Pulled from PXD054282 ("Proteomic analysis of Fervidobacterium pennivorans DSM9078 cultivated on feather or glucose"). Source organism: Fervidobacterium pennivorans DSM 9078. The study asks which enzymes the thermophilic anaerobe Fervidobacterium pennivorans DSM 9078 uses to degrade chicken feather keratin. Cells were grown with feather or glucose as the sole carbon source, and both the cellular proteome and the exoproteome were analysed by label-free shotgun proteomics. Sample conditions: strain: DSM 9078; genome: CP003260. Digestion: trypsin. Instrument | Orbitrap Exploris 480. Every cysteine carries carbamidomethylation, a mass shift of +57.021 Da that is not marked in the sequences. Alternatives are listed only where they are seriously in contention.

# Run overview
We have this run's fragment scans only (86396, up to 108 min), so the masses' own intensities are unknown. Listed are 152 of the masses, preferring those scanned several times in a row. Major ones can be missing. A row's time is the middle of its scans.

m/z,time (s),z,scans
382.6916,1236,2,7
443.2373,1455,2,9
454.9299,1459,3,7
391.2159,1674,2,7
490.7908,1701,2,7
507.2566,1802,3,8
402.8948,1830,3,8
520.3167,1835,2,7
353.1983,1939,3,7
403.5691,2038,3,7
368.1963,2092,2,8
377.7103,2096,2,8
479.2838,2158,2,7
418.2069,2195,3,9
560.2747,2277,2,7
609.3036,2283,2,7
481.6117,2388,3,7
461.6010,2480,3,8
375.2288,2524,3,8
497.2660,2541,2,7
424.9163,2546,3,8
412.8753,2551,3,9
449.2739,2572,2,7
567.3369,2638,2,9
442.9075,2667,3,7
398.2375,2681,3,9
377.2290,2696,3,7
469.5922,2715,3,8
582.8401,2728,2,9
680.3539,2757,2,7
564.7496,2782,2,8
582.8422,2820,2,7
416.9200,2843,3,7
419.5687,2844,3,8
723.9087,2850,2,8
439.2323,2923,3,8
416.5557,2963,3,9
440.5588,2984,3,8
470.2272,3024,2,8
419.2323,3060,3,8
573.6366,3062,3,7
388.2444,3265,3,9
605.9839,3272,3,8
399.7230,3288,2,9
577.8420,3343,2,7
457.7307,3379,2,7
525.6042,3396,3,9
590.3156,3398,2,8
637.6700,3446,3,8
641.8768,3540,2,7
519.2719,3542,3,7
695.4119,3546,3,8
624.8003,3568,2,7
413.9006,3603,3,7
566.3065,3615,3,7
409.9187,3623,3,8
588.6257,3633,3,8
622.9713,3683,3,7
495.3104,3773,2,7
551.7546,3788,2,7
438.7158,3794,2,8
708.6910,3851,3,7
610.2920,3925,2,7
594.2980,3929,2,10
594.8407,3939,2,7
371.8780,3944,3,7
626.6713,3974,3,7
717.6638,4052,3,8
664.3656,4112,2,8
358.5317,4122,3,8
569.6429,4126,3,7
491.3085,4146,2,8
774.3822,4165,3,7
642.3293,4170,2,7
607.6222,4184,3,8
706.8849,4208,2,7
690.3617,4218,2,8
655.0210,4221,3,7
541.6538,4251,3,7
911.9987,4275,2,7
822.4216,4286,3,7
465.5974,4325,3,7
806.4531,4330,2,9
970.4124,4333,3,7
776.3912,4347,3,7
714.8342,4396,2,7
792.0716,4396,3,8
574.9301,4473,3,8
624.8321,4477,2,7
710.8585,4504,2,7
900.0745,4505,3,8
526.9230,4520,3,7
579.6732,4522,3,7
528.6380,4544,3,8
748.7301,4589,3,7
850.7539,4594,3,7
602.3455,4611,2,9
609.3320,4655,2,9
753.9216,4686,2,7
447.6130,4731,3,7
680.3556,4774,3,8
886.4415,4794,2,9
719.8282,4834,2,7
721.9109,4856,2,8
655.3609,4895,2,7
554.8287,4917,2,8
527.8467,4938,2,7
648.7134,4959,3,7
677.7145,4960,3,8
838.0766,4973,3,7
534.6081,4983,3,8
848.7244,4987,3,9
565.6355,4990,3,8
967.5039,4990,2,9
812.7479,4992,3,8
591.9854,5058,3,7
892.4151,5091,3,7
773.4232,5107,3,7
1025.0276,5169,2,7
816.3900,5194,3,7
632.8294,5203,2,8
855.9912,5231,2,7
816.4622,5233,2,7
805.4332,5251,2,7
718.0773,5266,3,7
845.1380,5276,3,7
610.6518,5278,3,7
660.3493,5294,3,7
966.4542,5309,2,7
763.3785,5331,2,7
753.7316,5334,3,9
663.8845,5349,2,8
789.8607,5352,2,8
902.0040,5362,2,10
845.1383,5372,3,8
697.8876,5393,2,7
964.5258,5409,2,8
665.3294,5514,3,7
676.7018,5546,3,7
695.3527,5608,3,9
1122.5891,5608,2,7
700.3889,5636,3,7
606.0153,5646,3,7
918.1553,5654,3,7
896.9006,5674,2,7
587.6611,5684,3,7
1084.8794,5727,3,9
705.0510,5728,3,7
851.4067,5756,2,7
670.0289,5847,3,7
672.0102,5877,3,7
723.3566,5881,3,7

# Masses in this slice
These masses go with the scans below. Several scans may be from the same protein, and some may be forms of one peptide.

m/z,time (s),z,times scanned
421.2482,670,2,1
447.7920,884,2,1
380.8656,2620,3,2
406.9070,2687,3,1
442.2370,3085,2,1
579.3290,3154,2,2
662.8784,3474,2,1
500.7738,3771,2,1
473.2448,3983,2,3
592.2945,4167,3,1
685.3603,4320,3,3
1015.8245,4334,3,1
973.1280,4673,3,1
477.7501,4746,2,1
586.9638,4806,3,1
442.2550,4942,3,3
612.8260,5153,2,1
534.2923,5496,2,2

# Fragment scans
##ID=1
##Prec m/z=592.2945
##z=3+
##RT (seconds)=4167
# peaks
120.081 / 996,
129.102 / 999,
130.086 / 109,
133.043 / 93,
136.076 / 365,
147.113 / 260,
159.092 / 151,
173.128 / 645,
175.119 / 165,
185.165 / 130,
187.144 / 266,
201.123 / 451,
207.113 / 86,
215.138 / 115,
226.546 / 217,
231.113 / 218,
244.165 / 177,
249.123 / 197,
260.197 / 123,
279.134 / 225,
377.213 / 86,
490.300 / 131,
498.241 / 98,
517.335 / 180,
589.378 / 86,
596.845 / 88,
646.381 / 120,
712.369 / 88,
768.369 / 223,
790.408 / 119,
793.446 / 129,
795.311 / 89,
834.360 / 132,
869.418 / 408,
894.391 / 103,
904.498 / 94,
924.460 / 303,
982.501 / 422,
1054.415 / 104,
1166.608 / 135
Suggested sequence: EFGM[+15.9949]KPFEFEGTVLK, probability 90%
From: Formate hydrogenlyase subunit 3/multisubunit Na+/H+ antiporter, MnhD subunit (Ferpe_2015, H9UEW9)
Fragment annotation: y1 147.113; y2 260.197; y5 517.335; y6 646.381; y7 793.446; y10 1166.608; y1-H2O 129.102; y1-NH3 130.086; y12-H2O²⁺ 712.369; a2 249.123; immonium F 120.081

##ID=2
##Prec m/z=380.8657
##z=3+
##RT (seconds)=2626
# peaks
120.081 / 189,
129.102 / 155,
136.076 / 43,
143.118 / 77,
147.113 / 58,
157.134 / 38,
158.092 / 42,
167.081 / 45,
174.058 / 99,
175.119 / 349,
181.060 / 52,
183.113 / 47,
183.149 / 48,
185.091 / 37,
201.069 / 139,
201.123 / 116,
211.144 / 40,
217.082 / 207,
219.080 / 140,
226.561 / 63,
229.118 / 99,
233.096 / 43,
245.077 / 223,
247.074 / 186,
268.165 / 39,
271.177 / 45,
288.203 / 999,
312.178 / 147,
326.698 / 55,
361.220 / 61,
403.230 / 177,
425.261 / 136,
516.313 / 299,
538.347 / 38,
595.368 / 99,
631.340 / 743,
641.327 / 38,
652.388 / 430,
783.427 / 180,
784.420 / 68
Suggested sequence: IDEMGGLIHR, probability 99%
From: Formate hydrogenlyase subunit 3/multisubunit Na+/H+ antiporter, MnhD subunit (Ferpe_2015, H9UEW9)
Fragment annotation: y1 175.119; y2 312.178; y3 425.261; y4 538.347; y5 595.368; y6 652.388; y6²⁺ 326.698; y7 783.427; b2 229.118; y1-NH3 158.092; a2 201.123

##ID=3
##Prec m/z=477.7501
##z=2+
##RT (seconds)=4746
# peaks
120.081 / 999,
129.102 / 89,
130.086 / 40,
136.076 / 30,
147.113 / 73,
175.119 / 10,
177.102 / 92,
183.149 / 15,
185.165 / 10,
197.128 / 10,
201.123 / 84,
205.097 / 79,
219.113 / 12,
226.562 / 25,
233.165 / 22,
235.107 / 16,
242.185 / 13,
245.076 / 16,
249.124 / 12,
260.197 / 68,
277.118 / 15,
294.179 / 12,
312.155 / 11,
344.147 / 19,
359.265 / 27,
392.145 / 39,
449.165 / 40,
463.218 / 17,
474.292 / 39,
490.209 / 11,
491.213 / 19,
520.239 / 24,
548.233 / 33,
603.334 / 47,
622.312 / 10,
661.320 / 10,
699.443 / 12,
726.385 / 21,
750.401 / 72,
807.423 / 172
Suggested sequence: FGFEDVLK, probability 99%
From: Formate hydrogenlyase subunit 3/multisubunit Na+/H+ antiporter, MnhD subunit (Ferpe_2015, H9UEW9)
Fragment annotation: y1 147.113; y2 260.197; y3 359.265; y4 474.292; y5 603.334; y6 750.401; y7 807.423; b2 205.097; y1-H2O 129.102; y1-NH3 130.086; y2-H2O 242.185; a2 177.102; internal ED 245.076; internal FE-CO 249.124; internal FE 277.118; internal EDV 344.147; internal FED 392.145; internal GFED 449.165; internal FEDV 491.213; immonium F 120.081

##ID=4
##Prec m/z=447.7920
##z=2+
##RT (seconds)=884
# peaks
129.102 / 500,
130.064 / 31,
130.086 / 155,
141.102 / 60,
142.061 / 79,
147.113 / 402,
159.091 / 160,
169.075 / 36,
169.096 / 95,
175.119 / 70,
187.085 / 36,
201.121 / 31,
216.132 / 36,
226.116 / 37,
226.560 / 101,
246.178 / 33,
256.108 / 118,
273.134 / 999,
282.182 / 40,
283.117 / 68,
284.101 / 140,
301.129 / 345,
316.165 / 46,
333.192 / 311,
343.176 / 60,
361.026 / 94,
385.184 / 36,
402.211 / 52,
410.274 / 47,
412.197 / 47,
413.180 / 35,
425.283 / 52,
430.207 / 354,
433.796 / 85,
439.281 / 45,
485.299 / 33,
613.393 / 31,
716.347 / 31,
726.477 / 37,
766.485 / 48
Suggested sequence: unassigned

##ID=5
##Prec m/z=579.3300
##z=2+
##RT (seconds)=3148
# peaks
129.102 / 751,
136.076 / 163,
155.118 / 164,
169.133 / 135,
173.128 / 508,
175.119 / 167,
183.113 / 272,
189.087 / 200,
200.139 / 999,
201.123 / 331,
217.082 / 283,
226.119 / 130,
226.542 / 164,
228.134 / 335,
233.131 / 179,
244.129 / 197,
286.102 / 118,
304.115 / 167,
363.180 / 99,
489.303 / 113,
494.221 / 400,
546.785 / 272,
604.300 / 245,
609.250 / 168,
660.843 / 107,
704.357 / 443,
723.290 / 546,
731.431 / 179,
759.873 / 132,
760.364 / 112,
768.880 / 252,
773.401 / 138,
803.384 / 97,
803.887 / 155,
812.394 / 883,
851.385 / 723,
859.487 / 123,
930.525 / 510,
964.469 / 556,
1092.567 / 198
Suggested sequence: NIAQLETQLK, probability 90%
From: Uncharacterized protein (Ferpe_1674, H9UDY9)
Fragment annotation: y4 489.303; y6 731.431; y7 859.487; y8 930.525; b2 228.134; y1-H2O 129.102; a2 200.139
Probable co-eluting peptide: ISESLDKLKNDMMGR, charge 3, m/z 579.63; its peaks: y1 175.119; b2 201.123; y3 363.180; y4 494.221; y5 609.250; y6 723.290; b7 773.401; y7 851.385; y8 964.469; y9 1092.567

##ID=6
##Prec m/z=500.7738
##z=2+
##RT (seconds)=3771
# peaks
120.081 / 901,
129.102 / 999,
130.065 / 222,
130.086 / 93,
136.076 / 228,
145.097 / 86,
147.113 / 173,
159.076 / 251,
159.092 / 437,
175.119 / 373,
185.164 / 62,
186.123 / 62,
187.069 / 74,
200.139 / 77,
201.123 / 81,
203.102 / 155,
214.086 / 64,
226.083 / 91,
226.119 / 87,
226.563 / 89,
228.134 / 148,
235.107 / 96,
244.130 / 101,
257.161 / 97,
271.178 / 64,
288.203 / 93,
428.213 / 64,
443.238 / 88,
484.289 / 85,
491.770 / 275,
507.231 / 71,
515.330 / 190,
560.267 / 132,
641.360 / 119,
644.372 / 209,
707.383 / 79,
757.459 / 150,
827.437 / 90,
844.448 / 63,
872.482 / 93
Suggested sequence: QDLENLLR, probability 99%
From: Uncharacterized protein (Ferpe_1825, H9UED3)
Fragment annotation: y1 175.119; y2 288.203; y4 515.330; y5 644.372; y6 757.459; y7 872.482; y2-NH3 271.178; b2-H2O 226.083; prec-H2O²⁺ 491.770

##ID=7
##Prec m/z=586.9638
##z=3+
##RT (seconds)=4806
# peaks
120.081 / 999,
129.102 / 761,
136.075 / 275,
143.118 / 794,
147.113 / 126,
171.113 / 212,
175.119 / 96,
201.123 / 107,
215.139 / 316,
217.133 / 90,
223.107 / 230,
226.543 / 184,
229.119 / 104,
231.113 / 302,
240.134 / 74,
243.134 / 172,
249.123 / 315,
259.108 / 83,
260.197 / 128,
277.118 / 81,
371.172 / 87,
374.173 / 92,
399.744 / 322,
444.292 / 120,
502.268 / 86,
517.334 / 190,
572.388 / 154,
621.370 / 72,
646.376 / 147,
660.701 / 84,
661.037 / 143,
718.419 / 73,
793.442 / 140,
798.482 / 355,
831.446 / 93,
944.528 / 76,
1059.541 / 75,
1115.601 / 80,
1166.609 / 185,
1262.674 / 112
Relative to scan 1, this peptide measures about 15.99 Da lighter. Shared peaks include that scan's y1, y2, y5, y6, y7 and y10.
Suggested sequence: EFGMKPFEFEGTVLK, probability 99%
From: Formate hydrogenlyase subunit 3/multisubunit Na+/H+ antiporter, MnhD subunit (Ferpe_2015, H9UEW9)
Fragment annotation: y1 147.113; y2 260.197; y5 517.334; y6 646.376; y7 793.442; y10 1166.609; b2 277.118; y1-H2O 129.102; b2-H2O 259.108; a2 249.123; internal PFE 374.173; internal KPFE 502.268; immonium F 120.081

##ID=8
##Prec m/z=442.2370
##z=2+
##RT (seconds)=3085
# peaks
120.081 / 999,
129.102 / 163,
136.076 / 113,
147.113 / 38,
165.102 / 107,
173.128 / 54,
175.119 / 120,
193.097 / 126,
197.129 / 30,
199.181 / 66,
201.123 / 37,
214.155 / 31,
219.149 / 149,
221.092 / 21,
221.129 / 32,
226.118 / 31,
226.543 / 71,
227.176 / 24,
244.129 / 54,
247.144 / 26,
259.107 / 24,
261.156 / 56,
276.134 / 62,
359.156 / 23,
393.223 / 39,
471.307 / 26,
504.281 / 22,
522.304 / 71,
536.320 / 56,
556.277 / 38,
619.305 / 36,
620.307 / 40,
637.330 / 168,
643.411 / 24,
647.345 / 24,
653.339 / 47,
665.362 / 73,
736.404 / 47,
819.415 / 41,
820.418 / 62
Suggested sequence: FVDYLAR, probability 95%
From: Formate hydrogenlyase subunit 3/multisubunit Na+/H+ antiporter, MnhD subunit (Ferpe_2015, H9UEW9)
Fragment annotation: y1 175.119; y4 522.304; y5 637.330; y6 736.404; b2 247.144; b5-H2O 620.307; a2 219.149; immonium F 120.081; immonium Y 136.076

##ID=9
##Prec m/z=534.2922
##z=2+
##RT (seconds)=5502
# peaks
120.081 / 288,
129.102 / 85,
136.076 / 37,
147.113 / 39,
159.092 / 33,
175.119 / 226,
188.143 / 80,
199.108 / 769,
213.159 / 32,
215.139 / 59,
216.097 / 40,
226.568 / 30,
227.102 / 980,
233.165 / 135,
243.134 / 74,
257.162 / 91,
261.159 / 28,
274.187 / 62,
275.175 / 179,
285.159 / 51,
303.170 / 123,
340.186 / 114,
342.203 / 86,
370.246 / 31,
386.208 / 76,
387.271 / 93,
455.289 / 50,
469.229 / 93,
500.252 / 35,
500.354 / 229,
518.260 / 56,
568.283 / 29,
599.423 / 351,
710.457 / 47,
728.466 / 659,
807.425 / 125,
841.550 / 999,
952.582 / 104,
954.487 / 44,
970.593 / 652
Suggested sequence: LFGFEDVLK, probability 50%; or another sequence or form, probability 50%
From: Formate hydrogenlyase subunit 3/multisubunit Na+/H+ antiporter, MnhD subunit (Ferpe_2015, H9UEW9), if the peptide is right
Fragment annotation: y1 147.113; y7 807.425; y8 954.487; b2 261.159; y1-H2O 129.102; y8-NH3²⁺ 469.229; a2 233.165; immonium F 120.081

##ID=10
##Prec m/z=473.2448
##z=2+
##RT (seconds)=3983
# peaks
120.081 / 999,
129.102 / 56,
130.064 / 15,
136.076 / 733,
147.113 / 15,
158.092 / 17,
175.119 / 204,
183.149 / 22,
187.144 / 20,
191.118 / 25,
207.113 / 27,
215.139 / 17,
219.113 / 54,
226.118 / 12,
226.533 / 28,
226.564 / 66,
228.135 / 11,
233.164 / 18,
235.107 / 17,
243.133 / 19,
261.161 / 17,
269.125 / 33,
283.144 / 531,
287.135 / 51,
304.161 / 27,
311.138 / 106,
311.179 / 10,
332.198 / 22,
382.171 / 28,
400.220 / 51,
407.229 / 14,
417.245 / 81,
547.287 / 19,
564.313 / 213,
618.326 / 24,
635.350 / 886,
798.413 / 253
Suggested sequence: FYAFLER, probability 99%
From: Formate hydrogenlyase subunit 3/multisubunit Na+/H+ antiporter, MnhD subunit (Ferpe_2015, H9UEW9)
Fragment annotation: y1 175.119; y2 304.161; y3 417.245; y4 564.313; y5 635.350; y6 798.413; b2 311.138; b3 382.171; y1-NH3 158.092; y2-NH3 287.135; y3-NH3 400.220; y4-NH3 547.287; y5-NH3 618.326; a2 283.144; internal AF-CO 191.118; internal YA-CO 207.113; internal LE-CO 215.139; internal AF 219.113; internal FL-CO 233.164; internal YA 235.107; internal LE 243.133; internal FL 261.161; internal AFL 332.198; immonium F 120.081; immonium Y 136.076

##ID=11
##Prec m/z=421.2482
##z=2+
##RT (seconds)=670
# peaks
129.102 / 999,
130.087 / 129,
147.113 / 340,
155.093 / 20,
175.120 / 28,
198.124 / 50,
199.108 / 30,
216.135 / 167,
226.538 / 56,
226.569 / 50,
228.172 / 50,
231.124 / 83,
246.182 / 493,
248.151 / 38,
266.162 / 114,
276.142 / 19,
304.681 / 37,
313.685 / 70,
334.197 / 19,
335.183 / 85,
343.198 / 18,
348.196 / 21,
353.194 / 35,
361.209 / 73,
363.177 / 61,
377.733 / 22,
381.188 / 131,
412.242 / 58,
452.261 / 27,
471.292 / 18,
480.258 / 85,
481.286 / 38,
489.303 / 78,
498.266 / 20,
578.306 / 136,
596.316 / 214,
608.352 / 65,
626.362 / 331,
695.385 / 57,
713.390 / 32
Suggested sequence: SKHKDVK, probability 99%
From: Formate hydrogenlyase subunit 3/multisubunit Na+/H+ antiporter, MnhD subunit (Ferpe_2015, H9UEW9)
Fragment annotation: y1 147.113; y2 246.182; y3 361.209; y4 489.303; y5 626.362; y5²⁺ 313.685; y6²⁺ 377.733; b2 216.135; b3 353.194; b4 481.286; b5 596.316; b6 695.385; b6²⁺ 348.196; y1-H2O 129.102; y1-NH3 130.087; y2-H2O 228.172; y3-H2O 343.198; y4-H2O 471.292; y5-H2O 608.352; y5-H2O²⁺ 304.681; b2-H2O 198.124; b2-NH3 199.108; b3-H2O 335.183; b5-H2O 578.306; prec-H2O²⁺ 412.242; internal KH 266.162; internal HKD 381.188; internal HKDV 480.258

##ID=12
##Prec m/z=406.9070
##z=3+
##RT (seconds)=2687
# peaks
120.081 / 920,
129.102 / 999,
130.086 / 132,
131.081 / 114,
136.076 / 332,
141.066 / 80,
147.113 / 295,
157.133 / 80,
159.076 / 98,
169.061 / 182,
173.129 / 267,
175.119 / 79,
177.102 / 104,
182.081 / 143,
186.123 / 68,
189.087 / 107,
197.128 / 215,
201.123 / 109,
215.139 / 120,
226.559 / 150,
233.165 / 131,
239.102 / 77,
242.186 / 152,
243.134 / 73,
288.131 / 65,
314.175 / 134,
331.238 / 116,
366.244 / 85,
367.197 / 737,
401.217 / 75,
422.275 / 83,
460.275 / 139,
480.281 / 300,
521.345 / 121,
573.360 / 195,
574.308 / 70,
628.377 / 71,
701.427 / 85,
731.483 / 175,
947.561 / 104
Suggested sequence: ASLSEPIVFKK, probability 99%
From: Uncharacterized protein (Ferpe_1674, H9UDY9)
Fragment annotation: y1 147.113; y3 422.275; y4 521.345; y6 731.483; y6²⁺ 366.244; y8 947.561; b2 159.076; y1-H2O 129.102; y1-NH3 130.086; b2-H2O 141.066; a2 131.081; immonium F 120.081

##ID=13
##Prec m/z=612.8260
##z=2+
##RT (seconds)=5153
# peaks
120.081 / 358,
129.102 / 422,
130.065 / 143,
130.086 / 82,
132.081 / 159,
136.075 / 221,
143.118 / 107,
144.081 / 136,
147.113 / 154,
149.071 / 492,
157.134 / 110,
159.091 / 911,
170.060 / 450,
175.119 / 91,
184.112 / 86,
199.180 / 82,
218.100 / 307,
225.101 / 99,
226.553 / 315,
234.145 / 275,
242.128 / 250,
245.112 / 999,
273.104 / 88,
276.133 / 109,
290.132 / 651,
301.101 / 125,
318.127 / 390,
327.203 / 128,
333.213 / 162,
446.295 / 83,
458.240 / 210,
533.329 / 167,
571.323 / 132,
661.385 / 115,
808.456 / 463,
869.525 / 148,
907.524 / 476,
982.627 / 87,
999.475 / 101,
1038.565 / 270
Suggested sequence: WMVFQSLVSK, probability 99%
From: Formate hydrogenlyase subunit 3/multisubunit Na+/H+ antiporter, MnhD subunit (Ferpe_2015, H9UEW9)
Fragment annotation: y1 147.113; y2 234.145; y3 333.213; y4 446.295; y5 533.329; y6 661.385; y7 808.456; y8 907.524; y9 1038.565; b2 318.127; y1-H2O 129.102; y1-NH3 130.086; a2 290.132; internal FQ 276.133; immonium F 120.081; immonium W 159.091

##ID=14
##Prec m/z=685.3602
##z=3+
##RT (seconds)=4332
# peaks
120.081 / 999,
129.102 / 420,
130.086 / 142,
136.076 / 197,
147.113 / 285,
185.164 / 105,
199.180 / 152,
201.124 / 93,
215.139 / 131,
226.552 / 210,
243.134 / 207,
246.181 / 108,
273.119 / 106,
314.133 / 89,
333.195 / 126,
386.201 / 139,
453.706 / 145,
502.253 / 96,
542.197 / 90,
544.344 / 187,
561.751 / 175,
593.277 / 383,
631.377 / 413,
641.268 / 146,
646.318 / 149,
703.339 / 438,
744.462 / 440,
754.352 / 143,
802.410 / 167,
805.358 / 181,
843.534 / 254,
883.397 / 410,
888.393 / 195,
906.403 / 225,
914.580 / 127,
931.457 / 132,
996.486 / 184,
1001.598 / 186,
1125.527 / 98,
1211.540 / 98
Suggested sequence: NVHGNAPDTFSAVLSGQLVK, probability 99%
From: Formate hydrogenlyase subunit 3/multisubunit Na+/H+ antiporter, MnhD subunit (Ferpe_2015, H9UEW9)
Fragment annotation: y1 147.113; y2 246.181; y5 544.344; y6 631.377; y7 744.462; y8 843.534; y10 1001.598; b6 593.277; b8 805.358; b9 906.403; b9²⁺ 453.706; b12 1211.540; y1-H2O 129.102; y1-NH3 130.086; b9-H2O 888.393; b11-H2O²⁺ 561.751; b14-H2O²⁺ 703.339; internal LS 201.124; internal SGQ 273.119; internal PDT 314.133; internal LSGQ 386.201; immonium F 120.081
Probable co-eluting peptide: SMGHEVLEIEEVGPSEWK, charge 3, m/z 685.99; its peaks: b6 641.268; y5 646.318; b7 754.352; y7 802.410; b8 883.397; y8 931.457; b9 996.486; b10 1125.527

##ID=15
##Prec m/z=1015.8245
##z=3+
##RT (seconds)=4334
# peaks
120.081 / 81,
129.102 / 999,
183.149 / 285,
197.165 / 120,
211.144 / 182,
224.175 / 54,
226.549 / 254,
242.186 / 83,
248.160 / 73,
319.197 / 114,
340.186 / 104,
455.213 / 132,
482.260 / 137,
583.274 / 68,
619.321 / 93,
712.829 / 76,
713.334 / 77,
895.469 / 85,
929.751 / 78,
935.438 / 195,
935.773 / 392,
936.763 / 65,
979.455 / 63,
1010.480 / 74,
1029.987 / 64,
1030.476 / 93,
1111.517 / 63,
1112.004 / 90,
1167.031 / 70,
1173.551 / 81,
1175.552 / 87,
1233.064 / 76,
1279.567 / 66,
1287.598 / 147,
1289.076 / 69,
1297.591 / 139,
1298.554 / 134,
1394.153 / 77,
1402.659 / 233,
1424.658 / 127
Suggested sequence: KIPLEDQYTSGEFLHNYDLYHYATK, probability 99%
From: Formate hydrogenlyase subunit 3/multisubunit Na+/H+ antiporter, MnhD subunit (Ferpe_2015, H9UEW9)
Fragment annotation: y2 248.160; y3 319.197; y4 482.260; y5 619.321; y7 895.469; y8 1010.480; y9 1173.551; y10 1287.598; y11 1424.658; y11²⁺ 712.829; y16²⁺ 979.455; y17²⁺ 1029.987; y18²⁺ 1111.517; y19²⁺ 1175.552; y20²⁺ 1233.064; y21²⁺ 1297.591; y23²⁺ 1402.659; y23³⁺ 935.438; b2 242.186; y1-H2O 129.102; y19-NH3²⁺ 1167.031; y21-NH3²⁺ 1289.076; y23-NH3²⁺ 1394.153; b2-H2O 224.175; b6-NH3²⁺ 340.186; internal IP-CO 183.149; internal IP 211.144; internal PLED 455.213; internal PLEDQ 583.274; immonium F 120.081; y11²⁺ M+1 713.334; y23³⁺ M+1 935.773

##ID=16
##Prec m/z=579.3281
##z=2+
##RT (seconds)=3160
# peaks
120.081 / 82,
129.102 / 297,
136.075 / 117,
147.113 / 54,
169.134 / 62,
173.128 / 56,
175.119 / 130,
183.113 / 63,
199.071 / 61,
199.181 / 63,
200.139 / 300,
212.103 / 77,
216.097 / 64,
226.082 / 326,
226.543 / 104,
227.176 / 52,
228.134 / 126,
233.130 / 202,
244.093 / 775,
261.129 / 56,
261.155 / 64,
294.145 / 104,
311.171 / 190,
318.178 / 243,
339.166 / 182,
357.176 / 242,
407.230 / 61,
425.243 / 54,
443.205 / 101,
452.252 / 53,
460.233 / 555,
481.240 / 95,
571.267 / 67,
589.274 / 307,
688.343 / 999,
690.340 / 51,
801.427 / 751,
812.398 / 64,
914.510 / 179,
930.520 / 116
Suggested sequence: NIAQLETQLK, probability 60%; or another sequence or form, probability 40%
From: Uncharacterized protein (Ferpe_1674, H9UDY9), if the peptide is right
Fragment annotation: y1 147.113; y8 930.520; b2 228.134; y1-H2O 129.102; a2 200.139

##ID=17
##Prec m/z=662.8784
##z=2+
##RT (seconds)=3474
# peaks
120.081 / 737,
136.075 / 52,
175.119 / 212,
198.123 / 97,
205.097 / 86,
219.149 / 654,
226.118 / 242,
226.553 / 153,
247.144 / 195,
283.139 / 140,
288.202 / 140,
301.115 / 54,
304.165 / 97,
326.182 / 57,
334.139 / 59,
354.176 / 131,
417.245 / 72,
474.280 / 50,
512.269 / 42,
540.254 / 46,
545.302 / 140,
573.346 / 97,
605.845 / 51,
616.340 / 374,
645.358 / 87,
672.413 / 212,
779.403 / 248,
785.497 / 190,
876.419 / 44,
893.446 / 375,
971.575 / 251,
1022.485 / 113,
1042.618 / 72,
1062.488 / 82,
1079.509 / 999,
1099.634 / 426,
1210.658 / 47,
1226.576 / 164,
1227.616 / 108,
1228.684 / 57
Suggested sequence: SGIFPLHVWLR, probability 90%
From: Formate hydrogenlyase subunit 3/multisubunit Na+/H+ antiporter, MnhD subunit (Ferpe_2015, H9UEW9)
Fragment annotation: y1 175.119; y2 288.202; y3 474.280; y4 573.346; b8-H2O²⁺ 417.245; immonium F 120.081
Probable co-eluting peptide: VFGENYAQELR, charge 2, m/z 663.33; its peaks: b2 247.144; b3 304.165; y4 545.302; y5 616.340; y6 779.403; y7 893.446; y8 1022.485; y9 1079.509; y10 1226.576

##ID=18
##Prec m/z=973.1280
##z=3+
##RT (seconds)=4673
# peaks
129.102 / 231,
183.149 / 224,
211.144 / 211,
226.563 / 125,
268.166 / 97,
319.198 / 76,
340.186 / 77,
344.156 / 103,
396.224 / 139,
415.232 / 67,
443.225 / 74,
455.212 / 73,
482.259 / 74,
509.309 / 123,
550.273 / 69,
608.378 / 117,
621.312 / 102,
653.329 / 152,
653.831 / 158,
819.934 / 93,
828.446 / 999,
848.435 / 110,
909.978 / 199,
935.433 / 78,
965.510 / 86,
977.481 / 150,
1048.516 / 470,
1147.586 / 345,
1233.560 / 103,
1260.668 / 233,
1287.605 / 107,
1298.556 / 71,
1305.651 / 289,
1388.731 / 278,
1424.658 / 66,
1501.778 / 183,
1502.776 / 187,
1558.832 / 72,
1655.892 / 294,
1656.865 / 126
Against scan 15, this peptide measures about 128.09 Da lighter. The peaks in common include that scan's y3, y4, y10, y11 and y23³⁺.
Suggested sequence: IPLEDQYTSGEFLHNYDLYHYATK, probability 90%
From: Formate hydrogenlyase subunit 3/multisubunit Na+/H+ antiporter, MnhD subunit (Ferpe_2015, H9UEW9)
Fragment annotation: y3 319.198; y4 482.259; y10 1287.605; y11 1424.658; y23³⁺ 935.433; b2 211.144; b11 1233.560; y1-H2O 129.102; a2 183.149

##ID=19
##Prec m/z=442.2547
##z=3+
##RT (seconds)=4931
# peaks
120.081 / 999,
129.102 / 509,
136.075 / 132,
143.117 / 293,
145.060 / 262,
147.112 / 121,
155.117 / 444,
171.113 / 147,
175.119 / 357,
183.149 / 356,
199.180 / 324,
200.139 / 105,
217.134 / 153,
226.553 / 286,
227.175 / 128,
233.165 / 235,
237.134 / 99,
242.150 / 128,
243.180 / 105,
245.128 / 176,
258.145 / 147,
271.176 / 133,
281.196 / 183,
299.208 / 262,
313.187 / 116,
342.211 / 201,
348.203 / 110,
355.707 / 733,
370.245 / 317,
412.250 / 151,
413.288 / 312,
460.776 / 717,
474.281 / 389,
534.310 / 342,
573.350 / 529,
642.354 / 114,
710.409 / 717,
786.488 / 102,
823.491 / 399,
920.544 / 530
Same neutral mass as scan 17, at another charge, but 24 min later. The peaks in common include that scan's y1, y3 and y4.
Suggested sequence: SGIFPLHVWLR, probability 99%
From: Formate hydrogenlyase subunit 3/multisubunit Na+/H+ antiporter, MnhD subunit (Ferpe_2015, H9UEW9)
Fragment annotation: y1 175.119; y3 474.281; y4 573.350; y5 710.409; y5²⁺ 355.707; y6 823.491; y6²⁺ 412.250; y7 920.544; y7²⁺ 460.776; y8²⁺ 534.310; b2 145.060; b3 258.145; y2-NH3 271.176; internal GI-CO 143.117; internal GI 171.113; internal FP-CO 217.134; internal HV 237.134; internal FP 245.128; internal PLH 348.203; immonium F 120.081

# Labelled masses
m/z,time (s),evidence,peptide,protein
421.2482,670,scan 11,SKHKDVK,"Formate hydrogenlyase subunit 3/multisubunit Na+/H+ antiporter, MnhD subunit (H9UEW9)"
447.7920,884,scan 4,unknown,-
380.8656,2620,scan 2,IDEMGGLIHR,"Formate hydrogenlyase subunit 3/multisubunit Na+/H+ antiporter, MnhD subunit (H9UEW9)"
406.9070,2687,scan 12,ASLSEPIVFKK,Uncharacterized protein (H9UDY9)
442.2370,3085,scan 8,FVDYLAR,"Formate hydrogenlyase subunit 3/multisubunit Na+/H+ antiporter, MnhD subunit (H9UEW9)"
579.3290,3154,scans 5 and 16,NIAQLETQLK,Uncharacterized protein (H9UDY9)
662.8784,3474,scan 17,SGIFPLHVWLR,"Formate hydrogenlyase subunit 3/multisubunit Na+/H+ antiporter, MnhD subunit (H9UEW9)"
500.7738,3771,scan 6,QDLENLLR,Uncharacterized protein (H9UED3)
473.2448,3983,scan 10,FYAFLER,"Formate hydrogenlyase subunit 3/multisubunit Na+/H+ antiporter, MnhD subunit (H9UEW9)"
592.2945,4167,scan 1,EFGM[+15.9949]KPFEFEGTVLK,"Formate hydrogenlyase subunit 3/multisubunit Na+/H+ antiporter, MnhD subunit (H9UEW9)"
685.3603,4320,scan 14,NVHGNAPDTFSAVLSGQLVK,"Formate hydrogenlyase subunit 3/multisubunit Na+/H+ antiporter, MnhD subunit (H9UEW9)"
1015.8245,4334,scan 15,KIPLEDQYTSGEFLHNYDLYHYATK,"Formate hydrogenlyase subunit 3/multisubunit Na+/H+ antiporter, MnhD subunit (H9UEW9)"
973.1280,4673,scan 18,IPLEDQYTSGEFLHNYDLYHYATK,"Formate hydrogenlyase subunit 3/multisubunit Na+/H+ antiporter, MnhD subunit (H9UEW9)"
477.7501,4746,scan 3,FGFEDVLK,"Formate hydrogenlyase subunit 3/multisubunit Na+/H+ antiporter, MnhD subunit (H9UEW9)"
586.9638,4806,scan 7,EFGMKPFEFEGTVLK,"Formate hydrogenlyase subunit 3/multisubunit Na+/H+ antiporter, MnhD subunit (H9UEW9)"
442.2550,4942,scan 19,SGIFPLHVWLR,"Formate hydrogenlyase subunit 3/multisubunit Na+/H+ antiporter, MnhD subunit (H9UEW9)"
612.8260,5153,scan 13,WMVFQSLVSK,"Formate hydrogenlyase subunit 3/multisubunit Na+/H+ antiporter, MnhD subunit (H9UEW9)"
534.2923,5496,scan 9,LFGFEDVLK (only a guess),"Formate hydrogenlyase subunit 3/multisubunit Na+/H+ antiporter, MnhD subunit (H9UEW9), if the peptide is right"

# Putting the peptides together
- Scans 1, 2, 3, 7, 8, 10, 11, 13, 14, 15, 17, 18 and 19: 11 peptides of Formate hydrogenlyase subunit 3/multisubunit Na+/H+ antiporter, MnhD subunit (Ferpe_2015, H9UEW9). These scans cover residues 53-60, 205-235, 349-358, 386-395, 429-435, 472-486, 520-551 and 576-582 of its 604 residues. Scan 9 may belong here too.
- Scans 5 and 12: 2 peptides of Uncharacterized protein (Ferpe_1674, H9UDY9). These scans cover residues 52-61 and 109-119 of its 132 residues. Scan 16 may belong here too.